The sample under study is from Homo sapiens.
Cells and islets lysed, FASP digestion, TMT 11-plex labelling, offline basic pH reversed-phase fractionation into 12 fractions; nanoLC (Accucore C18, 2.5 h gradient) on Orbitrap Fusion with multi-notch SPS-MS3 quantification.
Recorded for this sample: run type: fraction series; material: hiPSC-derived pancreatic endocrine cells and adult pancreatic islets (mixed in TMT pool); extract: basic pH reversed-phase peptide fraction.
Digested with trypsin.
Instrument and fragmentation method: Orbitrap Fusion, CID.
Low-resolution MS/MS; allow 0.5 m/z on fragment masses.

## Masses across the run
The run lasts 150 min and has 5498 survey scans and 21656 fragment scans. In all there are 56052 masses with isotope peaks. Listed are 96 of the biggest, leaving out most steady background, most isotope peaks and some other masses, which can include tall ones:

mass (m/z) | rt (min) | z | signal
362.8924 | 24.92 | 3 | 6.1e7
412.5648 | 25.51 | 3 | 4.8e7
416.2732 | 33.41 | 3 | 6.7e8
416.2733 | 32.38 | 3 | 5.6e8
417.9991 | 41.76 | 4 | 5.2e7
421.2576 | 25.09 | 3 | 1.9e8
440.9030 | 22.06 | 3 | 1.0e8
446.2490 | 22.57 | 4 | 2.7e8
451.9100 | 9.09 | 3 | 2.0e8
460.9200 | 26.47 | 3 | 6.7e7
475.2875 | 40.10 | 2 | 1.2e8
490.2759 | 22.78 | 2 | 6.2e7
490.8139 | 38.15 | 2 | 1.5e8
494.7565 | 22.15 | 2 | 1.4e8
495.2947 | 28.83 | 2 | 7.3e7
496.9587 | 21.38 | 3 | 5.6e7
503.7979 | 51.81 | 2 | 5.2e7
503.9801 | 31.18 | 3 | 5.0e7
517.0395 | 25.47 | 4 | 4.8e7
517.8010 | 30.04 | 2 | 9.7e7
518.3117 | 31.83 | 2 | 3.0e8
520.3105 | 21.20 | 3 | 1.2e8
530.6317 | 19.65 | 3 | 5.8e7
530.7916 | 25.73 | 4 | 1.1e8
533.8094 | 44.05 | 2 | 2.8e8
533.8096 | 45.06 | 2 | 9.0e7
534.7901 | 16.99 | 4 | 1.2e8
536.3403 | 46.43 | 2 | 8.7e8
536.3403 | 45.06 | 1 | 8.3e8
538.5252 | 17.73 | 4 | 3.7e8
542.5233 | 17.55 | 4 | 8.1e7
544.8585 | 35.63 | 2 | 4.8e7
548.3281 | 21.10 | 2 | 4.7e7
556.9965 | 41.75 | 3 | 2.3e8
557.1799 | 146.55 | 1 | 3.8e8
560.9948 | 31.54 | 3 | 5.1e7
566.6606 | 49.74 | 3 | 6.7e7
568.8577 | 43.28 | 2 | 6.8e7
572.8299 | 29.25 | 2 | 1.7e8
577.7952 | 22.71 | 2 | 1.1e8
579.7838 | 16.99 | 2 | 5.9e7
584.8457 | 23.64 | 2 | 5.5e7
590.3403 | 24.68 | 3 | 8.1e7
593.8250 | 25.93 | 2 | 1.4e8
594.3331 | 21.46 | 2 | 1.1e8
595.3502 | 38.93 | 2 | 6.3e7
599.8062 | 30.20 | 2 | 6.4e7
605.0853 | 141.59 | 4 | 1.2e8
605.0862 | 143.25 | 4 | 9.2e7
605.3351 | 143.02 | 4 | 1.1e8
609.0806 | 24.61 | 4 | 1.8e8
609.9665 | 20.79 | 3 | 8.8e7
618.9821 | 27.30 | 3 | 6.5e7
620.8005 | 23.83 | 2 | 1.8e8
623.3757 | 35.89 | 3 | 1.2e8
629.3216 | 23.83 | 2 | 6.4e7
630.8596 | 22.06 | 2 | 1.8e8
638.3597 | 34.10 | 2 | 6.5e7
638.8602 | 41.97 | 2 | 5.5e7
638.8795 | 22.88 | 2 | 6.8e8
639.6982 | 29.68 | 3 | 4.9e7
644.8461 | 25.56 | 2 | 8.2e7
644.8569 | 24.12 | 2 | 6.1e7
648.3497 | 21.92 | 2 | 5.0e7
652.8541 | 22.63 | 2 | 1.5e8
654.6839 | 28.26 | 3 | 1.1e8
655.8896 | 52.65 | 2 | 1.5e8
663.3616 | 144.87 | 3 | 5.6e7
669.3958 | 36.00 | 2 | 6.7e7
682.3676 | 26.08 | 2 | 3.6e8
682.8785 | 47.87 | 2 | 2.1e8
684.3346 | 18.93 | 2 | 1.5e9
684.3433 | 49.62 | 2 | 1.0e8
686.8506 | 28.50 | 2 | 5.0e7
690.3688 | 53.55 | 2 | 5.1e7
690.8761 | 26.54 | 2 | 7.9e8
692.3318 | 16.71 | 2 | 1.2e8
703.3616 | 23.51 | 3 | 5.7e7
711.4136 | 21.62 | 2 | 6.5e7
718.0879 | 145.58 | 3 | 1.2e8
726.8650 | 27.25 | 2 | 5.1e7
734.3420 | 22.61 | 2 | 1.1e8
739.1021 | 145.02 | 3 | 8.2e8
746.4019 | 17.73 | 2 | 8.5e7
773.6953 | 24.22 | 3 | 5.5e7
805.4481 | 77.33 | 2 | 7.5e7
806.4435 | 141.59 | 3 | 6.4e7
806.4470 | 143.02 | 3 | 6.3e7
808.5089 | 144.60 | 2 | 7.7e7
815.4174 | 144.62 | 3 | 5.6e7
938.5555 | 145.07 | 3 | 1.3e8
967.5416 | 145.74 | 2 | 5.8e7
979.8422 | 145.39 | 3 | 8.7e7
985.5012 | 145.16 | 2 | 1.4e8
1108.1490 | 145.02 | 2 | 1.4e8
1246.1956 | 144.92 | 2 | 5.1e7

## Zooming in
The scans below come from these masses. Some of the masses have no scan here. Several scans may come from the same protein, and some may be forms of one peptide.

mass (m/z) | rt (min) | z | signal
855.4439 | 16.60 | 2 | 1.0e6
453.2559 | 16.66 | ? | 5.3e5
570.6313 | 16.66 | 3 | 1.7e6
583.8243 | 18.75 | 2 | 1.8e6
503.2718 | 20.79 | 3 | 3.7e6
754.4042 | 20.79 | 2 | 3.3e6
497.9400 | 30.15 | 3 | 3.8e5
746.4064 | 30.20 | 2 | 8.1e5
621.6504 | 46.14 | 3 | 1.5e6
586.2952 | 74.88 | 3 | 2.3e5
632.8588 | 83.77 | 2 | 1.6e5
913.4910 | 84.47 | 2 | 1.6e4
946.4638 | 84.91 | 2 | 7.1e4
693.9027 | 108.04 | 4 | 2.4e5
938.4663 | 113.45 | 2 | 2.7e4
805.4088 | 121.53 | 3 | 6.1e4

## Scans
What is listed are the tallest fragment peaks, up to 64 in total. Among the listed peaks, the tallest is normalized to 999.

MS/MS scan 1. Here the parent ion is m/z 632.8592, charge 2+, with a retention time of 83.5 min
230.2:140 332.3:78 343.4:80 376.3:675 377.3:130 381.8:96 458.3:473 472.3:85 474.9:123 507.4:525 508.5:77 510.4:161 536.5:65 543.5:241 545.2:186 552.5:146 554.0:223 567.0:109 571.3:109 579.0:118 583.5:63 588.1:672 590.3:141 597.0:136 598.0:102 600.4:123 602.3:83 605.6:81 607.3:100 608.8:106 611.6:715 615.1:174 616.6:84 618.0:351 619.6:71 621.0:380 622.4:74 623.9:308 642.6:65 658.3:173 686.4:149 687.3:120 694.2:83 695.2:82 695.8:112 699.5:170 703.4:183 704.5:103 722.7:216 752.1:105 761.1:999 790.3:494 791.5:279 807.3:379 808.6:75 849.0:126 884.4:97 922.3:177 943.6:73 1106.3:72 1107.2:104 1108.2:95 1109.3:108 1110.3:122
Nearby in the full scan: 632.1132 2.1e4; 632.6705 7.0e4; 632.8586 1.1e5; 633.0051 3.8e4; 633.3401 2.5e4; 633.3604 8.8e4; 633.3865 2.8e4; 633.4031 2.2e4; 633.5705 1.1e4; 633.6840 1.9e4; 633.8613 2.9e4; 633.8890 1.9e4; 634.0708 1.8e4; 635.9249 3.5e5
Match: [TMT6plex]-IDISPSTFR
Confidence: 0.85
Source protein: Thyroid hormone receptor-associated protein 3 (THRAP3, Q9Y2W1)
Identified fragments: b2 (458.3), y7 (807.3), precursor-H2O^2+ (623.9), y8 (922.3), b4 (658.3), y4 (510.4), y5-NH3 (590.3), b3 (571.3), y5 (607.3), y6 (694.2), b1 (343.4), b7 (943.6)

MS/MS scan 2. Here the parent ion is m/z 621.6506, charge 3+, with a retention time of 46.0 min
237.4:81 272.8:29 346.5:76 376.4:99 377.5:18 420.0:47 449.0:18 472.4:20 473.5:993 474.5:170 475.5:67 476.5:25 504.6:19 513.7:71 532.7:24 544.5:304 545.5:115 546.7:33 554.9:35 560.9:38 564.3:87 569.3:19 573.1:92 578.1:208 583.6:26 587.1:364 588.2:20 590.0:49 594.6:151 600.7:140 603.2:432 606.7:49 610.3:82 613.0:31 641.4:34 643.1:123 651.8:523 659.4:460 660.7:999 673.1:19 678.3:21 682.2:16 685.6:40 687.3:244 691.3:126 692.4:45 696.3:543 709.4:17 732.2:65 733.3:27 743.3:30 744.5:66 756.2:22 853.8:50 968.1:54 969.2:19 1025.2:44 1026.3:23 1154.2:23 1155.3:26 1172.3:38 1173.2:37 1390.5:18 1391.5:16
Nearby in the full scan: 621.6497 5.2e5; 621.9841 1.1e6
Match: [TMT6plex]-EGENPPDGFM[Oxidation]APK[TMT6plex]
Confidence: 0.99
Source protein: Bifunctional 3'-phosphoadenosine 5'-phosphosulfate synthase 2 (PAPSS2, O95340)
Identified fragments: b10^2+ (660.7), y2 (473.5), b11^2+ (696.3), b4 (659.4), y9^2+ (603.2), b9^2+ (587.1), y3 (544.5), b9-H2O^2+ (578.1), y2 isotope (474.5), y4 (691.3), y1 (376.4), y2^2+ (237.4), y4^2+ (346.5), y5^2+ (420.0), y4 isotope (692.4), b4-H2O (641.4), y3^2+ (272.8), y1 isotope (377.5)

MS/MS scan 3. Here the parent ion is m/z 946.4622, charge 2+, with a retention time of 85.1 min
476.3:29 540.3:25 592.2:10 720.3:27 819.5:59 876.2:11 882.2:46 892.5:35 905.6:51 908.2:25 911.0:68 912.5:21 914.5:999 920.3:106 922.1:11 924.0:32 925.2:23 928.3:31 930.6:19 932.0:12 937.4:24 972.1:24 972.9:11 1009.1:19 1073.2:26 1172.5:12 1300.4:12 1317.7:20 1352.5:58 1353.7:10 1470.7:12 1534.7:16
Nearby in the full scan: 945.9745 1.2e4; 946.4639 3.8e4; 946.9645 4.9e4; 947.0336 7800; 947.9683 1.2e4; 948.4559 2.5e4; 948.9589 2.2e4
Match: [TMT6plex]-QSFGAVTPGYDFM[Oxidation]AR
Confidence: 0.90
Source protein: Patatin-like phospholipase domain-containing protein 4 (PNPLA4, P41247)
Identified fragments: b7 (920.3), b6 (819.5), b11 (1352.5), a7 (892.5), b5 (720.3), y9 (1073.2), y4 (540.3), precursor-H2O^2+ (937.4), b3 (592.2), b11 isotope (1353.7)

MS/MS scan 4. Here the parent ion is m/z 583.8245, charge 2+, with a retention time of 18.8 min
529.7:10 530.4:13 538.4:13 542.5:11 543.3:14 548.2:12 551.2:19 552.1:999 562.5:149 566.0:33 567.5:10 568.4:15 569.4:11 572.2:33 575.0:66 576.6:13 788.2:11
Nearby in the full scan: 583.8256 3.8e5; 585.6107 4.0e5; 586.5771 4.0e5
Match: [TMT6plex]-LTGSTVGM[Oxidation]R
Confidence: 0.60
Source protein: Diphosphomevalonate decarboxylase (MVD, P53602), if the peptide is right
Identified fragments: y5-NH3 (562.5), precursor-H2O^2+ (575.0)

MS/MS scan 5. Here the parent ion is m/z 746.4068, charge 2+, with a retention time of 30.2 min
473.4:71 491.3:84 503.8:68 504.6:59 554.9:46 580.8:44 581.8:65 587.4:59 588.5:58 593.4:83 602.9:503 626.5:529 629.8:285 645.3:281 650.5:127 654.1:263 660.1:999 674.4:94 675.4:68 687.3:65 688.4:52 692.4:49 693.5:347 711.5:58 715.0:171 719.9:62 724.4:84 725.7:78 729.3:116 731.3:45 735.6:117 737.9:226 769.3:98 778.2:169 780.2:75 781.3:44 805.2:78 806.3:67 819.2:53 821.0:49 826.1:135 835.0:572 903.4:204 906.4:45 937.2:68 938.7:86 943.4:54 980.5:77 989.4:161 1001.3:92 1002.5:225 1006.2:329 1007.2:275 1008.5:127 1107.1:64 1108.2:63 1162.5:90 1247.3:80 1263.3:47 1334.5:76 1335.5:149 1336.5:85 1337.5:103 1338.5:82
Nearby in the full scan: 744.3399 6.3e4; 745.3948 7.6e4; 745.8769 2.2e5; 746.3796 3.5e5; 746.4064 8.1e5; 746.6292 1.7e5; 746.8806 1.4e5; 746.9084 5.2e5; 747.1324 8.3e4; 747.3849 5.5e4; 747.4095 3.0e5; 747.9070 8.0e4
Match: [TMT6plex]-TC[Carbamidomethyl]PVMSGGPK[TMT6plex]
Confidence: 0.90
Source protein: MOB kinase activator 3B (MOB3B, Q86TA1)
Identified fragments: y5 (674.4), b2 (491.3), b4 (687.3), y4 (587.4)

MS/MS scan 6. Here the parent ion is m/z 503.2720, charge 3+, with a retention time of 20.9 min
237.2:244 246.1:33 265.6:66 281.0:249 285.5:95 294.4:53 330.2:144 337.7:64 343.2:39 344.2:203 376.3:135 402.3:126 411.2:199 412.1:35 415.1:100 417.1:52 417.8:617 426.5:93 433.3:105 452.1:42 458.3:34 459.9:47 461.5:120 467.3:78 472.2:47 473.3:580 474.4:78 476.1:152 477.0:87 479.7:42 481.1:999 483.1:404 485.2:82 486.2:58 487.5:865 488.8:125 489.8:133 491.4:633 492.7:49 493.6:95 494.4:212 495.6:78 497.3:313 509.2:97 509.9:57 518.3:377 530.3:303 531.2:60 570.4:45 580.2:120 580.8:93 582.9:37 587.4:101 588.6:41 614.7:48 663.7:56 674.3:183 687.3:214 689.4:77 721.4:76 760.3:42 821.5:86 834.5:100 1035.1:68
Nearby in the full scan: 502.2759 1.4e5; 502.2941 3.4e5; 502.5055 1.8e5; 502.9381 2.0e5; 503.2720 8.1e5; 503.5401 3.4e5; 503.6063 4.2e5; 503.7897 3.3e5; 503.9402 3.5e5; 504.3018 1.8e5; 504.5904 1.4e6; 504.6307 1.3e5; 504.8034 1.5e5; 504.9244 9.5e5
Relative to scan 5, this peptide measures about 16.00 Da heavier. The peaks in common include that scan's b2, b4, y4 and y5.
Match: [TMT6plex]-TC[Carbamidomethyl]PVM[Oxidation]SGGPK[TMT6plex]
Confidence: 0.99
Source protein: MOB kinase activator 3B (MOB3B, Q86TA1)
Identified fragments: b2 (491.4), b5^2+ (417.8), y2 (473.3), b8^2+ (518.3), precursor-H2O^3+ (497.3), y3 (530.3), y2^2+ (237.2), b4 (687.3), b4^2+ (344.2), y6^2+ (411.2), y5 (674.3), y1 (376.3), b7^2+ (489.8), y6-H2O^2+ (402.3), b6^2+ (461.5), y4 (587.4), y8^2+ or b8-H2O^2+ (509.2), y6 (821.5), y2 isotope (474.4), y3^2+ (265.6), y5^2+ (337.7), y3 isotope (531.2)

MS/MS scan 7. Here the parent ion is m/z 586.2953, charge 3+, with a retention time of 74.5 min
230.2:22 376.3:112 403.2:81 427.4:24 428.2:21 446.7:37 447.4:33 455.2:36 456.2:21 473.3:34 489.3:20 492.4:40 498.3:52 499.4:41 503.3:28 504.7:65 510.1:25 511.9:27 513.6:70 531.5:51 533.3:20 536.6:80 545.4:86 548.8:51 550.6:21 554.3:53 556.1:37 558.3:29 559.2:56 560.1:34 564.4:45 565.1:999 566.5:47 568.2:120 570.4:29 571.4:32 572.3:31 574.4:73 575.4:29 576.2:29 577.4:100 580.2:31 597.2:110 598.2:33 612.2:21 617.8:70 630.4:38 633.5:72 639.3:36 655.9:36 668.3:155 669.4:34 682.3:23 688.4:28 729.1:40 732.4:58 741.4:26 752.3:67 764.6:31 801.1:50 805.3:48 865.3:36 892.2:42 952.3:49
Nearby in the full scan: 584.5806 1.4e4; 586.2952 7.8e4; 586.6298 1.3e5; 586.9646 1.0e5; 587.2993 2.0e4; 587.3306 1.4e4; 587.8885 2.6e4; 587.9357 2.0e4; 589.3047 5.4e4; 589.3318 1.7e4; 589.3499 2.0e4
Match: [TMT6plex]-M[Oxidation]DFILSHAVYC[Carbamidomethyl]R
Confidence: 0.99
Source protein: UDP-glucose:glycoprotein glucosyltransferase 1 (UGGT1, Q9NYU2)
Identified fragments: y5 (668.3), y4 (597.2), b7^2+ (545.4), y6^2+ (403.2), b4 (752.3), y3 (498.3), y6 (805.3), y7^2+ (446.7), b3 (639.3), y5 isotope (669.4), y4 isotope (598.2), y8^2+ (503.3)

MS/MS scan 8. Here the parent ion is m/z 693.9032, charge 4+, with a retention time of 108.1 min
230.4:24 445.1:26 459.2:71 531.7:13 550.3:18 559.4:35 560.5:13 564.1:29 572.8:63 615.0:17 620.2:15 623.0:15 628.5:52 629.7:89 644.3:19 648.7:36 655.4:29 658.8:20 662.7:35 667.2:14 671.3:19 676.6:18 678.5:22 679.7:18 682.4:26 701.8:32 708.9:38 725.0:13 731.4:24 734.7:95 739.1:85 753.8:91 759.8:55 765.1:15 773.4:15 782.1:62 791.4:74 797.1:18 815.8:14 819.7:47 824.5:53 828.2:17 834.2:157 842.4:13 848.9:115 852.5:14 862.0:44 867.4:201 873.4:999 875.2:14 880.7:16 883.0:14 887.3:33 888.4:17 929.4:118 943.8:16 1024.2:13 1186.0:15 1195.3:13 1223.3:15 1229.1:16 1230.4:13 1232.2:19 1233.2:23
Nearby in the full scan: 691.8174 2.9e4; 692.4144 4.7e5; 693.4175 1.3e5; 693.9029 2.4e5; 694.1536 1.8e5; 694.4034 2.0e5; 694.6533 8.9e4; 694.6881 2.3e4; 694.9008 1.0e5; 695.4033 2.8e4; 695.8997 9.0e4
Match: [TMT6plex]-SLEK[TMT6plex]PLEC[Carbamidomethyl]IK[TMT6plex]GEEGIQVR
Confidence: 0.99
Source protein: Thrombospondin type-1 domain-containing protein 7A (THSD7A, Q9UPZ6)
Identified fragments: b16^3+ (834.2), y14^2+ (929.4), b13^3+ (734.7), b14^3+ (753.8), b10^3+ (629.7), y15^3+ (739.1), b4^2+ (459.2), y5 (572.8), y16^3+ (782.1), y11^2+ (759.8), b3 (559.4), y6 (701.8), b6^2+ (564.1), b3 isotope (560.5)

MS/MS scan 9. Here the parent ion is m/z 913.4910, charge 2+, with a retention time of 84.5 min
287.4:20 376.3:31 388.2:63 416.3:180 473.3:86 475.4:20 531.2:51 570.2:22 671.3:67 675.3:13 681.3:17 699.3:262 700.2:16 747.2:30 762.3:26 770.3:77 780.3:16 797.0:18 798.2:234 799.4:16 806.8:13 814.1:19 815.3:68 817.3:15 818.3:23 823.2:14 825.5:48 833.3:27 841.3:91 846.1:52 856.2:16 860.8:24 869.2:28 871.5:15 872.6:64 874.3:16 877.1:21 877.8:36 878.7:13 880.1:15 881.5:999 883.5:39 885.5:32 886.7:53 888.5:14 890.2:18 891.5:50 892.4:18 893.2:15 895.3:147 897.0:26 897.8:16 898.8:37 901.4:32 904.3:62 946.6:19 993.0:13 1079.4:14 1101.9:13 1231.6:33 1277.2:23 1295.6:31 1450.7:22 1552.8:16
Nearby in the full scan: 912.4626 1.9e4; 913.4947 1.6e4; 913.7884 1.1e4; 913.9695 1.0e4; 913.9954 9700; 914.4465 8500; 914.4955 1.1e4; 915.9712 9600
Match: [TMT6plex]-WDSEVM[Oxidation]ASTVVK[TMT6plex]
Confidence: 0.90
Source protein: NAD(P)H-hydrate epimerase (NAXE, Q8NCW5)
Identified fragments: b1 (416.3), a1 (388.2), precursor-H2O^2+ (904.3), b2 (531.2), y10 (1295.6), y1 (376.3), b4 (747.2), y6 (833.3), y5 (762.3), a5 (818.3), b11 (1450.7)

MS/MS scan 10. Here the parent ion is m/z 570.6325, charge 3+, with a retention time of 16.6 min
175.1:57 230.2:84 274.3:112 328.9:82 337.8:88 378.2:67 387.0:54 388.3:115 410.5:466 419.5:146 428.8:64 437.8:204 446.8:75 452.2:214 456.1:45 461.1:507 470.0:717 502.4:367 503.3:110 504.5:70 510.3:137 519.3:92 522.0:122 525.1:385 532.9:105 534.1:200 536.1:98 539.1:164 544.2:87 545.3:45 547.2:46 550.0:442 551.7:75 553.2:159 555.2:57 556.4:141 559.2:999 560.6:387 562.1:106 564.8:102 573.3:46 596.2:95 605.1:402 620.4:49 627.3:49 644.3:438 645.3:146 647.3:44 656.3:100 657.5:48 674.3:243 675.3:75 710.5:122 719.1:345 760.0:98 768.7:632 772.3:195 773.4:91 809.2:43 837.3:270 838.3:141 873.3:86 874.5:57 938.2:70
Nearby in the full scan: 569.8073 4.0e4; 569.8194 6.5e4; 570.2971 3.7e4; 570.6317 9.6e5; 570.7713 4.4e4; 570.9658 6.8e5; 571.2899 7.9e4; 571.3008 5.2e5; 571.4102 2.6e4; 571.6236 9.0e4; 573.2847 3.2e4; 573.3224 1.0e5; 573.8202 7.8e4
Match: [TMT6plex]-GSQATYTQAANNVR
Confidence: 0.99
Source protein: Inactive pancreatic lipase-related protein 1 (PNLIPRP1, P54315)
Identified fragments: b7^2+ (470.0), b13^2+ (768.7), y6 (644.3), y11^2+ or b10^2+ (605.1), b8-H2O^2+ (525.1), y4 or b3 (502.4), b12^2+ (719.1), b6 (837.3), b5 (674.3), b8^2+ (534.1), y7 (772.3), y6 isotope (645.3), b4-NH3 or y5-NH3 (556.4), b6 isotope (838.3), y3 (388.3), y2 (274.3), precursor-H2O^3+ (564.8), b5-H2O (656.3), y9^2+ (519.3), y7 isotope (773.4), y8 (873.3), b5 isotope (675.3), y1 (175.1), y7^2+ (387.0), y6-NH3 (627.3)

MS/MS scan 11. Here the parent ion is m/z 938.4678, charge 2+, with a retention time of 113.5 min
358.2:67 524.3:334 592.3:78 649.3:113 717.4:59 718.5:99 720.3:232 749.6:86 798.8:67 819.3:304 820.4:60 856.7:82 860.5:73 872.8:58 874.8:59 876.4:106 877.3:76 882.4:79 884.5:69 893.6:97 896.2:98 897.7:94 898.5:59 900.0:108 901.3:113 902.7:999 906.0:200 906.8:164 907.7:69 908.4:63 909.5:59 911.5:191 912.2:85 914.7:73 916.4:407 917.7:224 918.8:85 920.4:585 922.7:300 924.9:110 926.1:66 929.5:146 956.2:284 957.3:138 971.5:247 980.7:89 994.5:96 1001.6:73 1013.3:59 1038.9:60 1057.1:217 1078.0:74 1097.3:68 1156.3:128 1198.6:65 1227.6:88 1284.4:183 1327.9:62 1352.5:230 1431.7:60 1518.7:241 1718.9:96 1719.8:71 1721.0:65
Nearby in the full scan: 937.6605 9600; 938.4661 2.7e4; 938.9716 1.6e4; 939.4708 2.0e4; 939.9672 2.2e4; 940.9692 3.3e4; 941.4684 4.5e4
Relative to scan 3, this peptide measures about 15.99 Da lighter. Recurring here: scan 3's b3, b5, b6, b7 and b11. Moved by the same mass: that scan's y4 to 524.3, y9 to 1057.1.
Match: [TMT6plex]-QSFGAVTPGYDFMAR
Confidence: 0.99
Source protein: Patatin-like phospholipase domain-containing protein 4 (PNPLA4, P41247)
Identified fragments: b7 (920.4), y4 (524.3), b6 (819.3), y8 (956.2), y14 (1518.7), b5 (720.3), b11 (1352.5), y9 (1057.1), y12 (1284.4), precursor-H2O^2+ (929.5), y8 isotope (957.3), y10 (1156.3), b4 (649.3), y11 (1227.6), b3 (592.3), b1 (358.2), y13 (1431.7), b6 isotope (820.4)

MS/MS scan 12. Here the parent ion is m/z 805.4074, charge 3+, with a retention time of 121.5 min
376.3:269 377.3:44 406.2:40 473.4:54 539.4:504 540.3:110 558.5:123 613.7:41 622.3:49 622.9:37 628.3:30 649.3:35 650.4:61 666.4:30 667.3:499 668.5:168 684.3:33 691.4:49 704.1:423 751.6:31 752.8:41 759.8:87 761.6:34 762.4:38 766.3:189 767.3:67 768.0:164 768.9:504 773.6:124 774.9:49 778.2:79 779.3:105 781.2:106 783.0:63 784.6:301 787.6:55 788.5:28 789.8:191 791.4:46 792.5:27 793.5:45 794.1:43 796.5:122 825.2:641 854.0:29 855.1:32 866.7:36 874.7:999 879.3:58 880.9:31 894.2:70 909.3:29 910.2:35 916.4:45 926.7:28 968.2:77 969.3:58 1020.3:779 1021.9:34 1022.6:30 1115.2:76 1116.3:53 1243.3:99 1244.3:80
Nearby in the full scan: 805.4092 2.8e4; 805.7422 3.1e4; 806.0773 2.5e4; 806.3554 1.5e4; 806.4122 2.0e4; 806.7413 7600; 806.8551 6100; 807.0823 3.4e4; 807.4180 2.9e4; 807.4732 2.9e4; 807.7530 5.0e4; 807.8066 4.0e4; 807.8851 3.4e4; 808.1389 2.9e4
Match: [TMT6plex]-M[Oxidation]ANEYNFQYELVQYK[TMT6plex]
Confidence: 0.99
Source protein: UDP-glucose:glycoprotein glucosyltransferase 1 (UGGT1, Q9NYU2)
Identified fragments: b12^2+ (874.7), b14^2+ (1020.3), b11^2+ (825.2), y2 (539.4), y3 (667.3), b9^2+ (704.1), y1 (376.3), y4 (766.3), y3 isotope (668.5), b10^2+ (768.0), b7^2+ (558.5), y2 isotope (540.3), y10^2+ (781.2), b8 (1243.3), b10-H2O^2+ or b10-NH3^2+ (759.8), b8 isotope (1244.3), b6 (968.2), y4 isotope (767.3), y5 (879.3), b6 isotope (969.3), b8^2+ (622.3), y1 isotope (377.3), y3-H2O (649.3)

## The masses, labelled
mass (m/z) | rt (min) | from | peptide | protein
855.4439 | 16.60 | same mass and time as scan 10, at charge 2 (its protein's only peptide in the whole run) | [TMT6plex]-GSQATYTQAANNVR | PNLIPRP1 (rests on one peptide)
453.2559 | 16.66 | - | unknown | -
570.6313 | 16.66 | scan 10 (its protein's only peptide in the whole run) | [TMT6plex]-GSQATYTQAANNVR | PNLIPRP1 (rests on one peptide)
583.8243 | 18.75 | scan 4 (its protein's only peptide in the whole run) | [TMT6plex]-LTGSTVGM[Oxidation]R (uncertain) | MVD, if the peptide is right (rests on one peptide)
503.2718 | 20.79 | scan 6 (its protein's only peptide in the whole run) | [TMT6plex]-TC[Carbamidomethyl]PVM[Oxidation]SGGPK[TMT6plex] | MOB3B (rests on one peptide)
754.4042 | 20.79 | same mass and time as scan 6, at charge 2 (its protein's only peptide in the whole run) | [TMT6plex]-TC[Carbamidomethyl]PVM[Oxidation]SGGPK[TMT6plex] | MOB3B (rests on one peptide)
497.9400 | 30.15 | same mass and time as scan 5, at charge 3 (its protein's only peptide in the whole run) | [TMT6plex]-TC[Carbamidomethyl]PVMSGGPK[TMT6plex] | MOB3B (rests on one peptide)
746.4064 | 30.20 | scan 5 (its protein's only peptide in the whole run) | [TMT6plex]-TC[Carbamidomethyl]PVMSGGPK[TMT6plex] | MOB3B (rests on one peptide)
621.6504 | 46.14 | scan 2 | [TMT6plex]-EGENPPDGFM[Oxidation]APK[TMT6plex] | PAPSS2
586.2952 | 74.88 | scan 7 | [TMT6plex]-M[Oxidation]DFILSHAVYC[Carbamidomethyl]R | UGGT1
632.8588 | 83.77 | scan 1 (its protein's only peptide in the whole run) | [TMT6plex]-IDISPSTFR | THRAP3 (rests on one peptide)
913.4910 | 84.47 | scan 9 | [TMT6plex]-WDSEVM[Oxidation]ASTVVK[TMT6plex] | NAXE
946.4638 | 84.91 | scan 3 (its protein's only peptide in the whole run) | [TMT6plex]-QSFGAVTPGYDFM[Oxidation]AR | PNPLA4 (rests on one peptide)
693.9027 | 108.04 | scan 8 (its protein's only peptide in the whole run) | [TMT6plex]-SLEK[TMT6plex]PLEC[Carbamidomethyl]IK[TMT6plex]GEEGIQVR | THSD7A (rests on one peptide)
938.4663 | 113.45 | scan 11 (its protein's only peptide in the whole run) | [TMT6plex]-QSFGAVTPGYDFMAR | PNPLA4 (rests on one peptide)
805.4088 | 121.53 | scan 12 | [TMT6plex]-M[Oxidation]ANEYNFQYELVQYK[TMT6plex] | UGGT1

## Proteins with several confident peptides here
- Scans 7 and 12: 2 peptides of UDP-glucose:glycoprotein glucosyltransferase 1 (UGGT1, Q9NYU2). These scans cover residues 870-881 and 1306-1320 of its 1555 residues.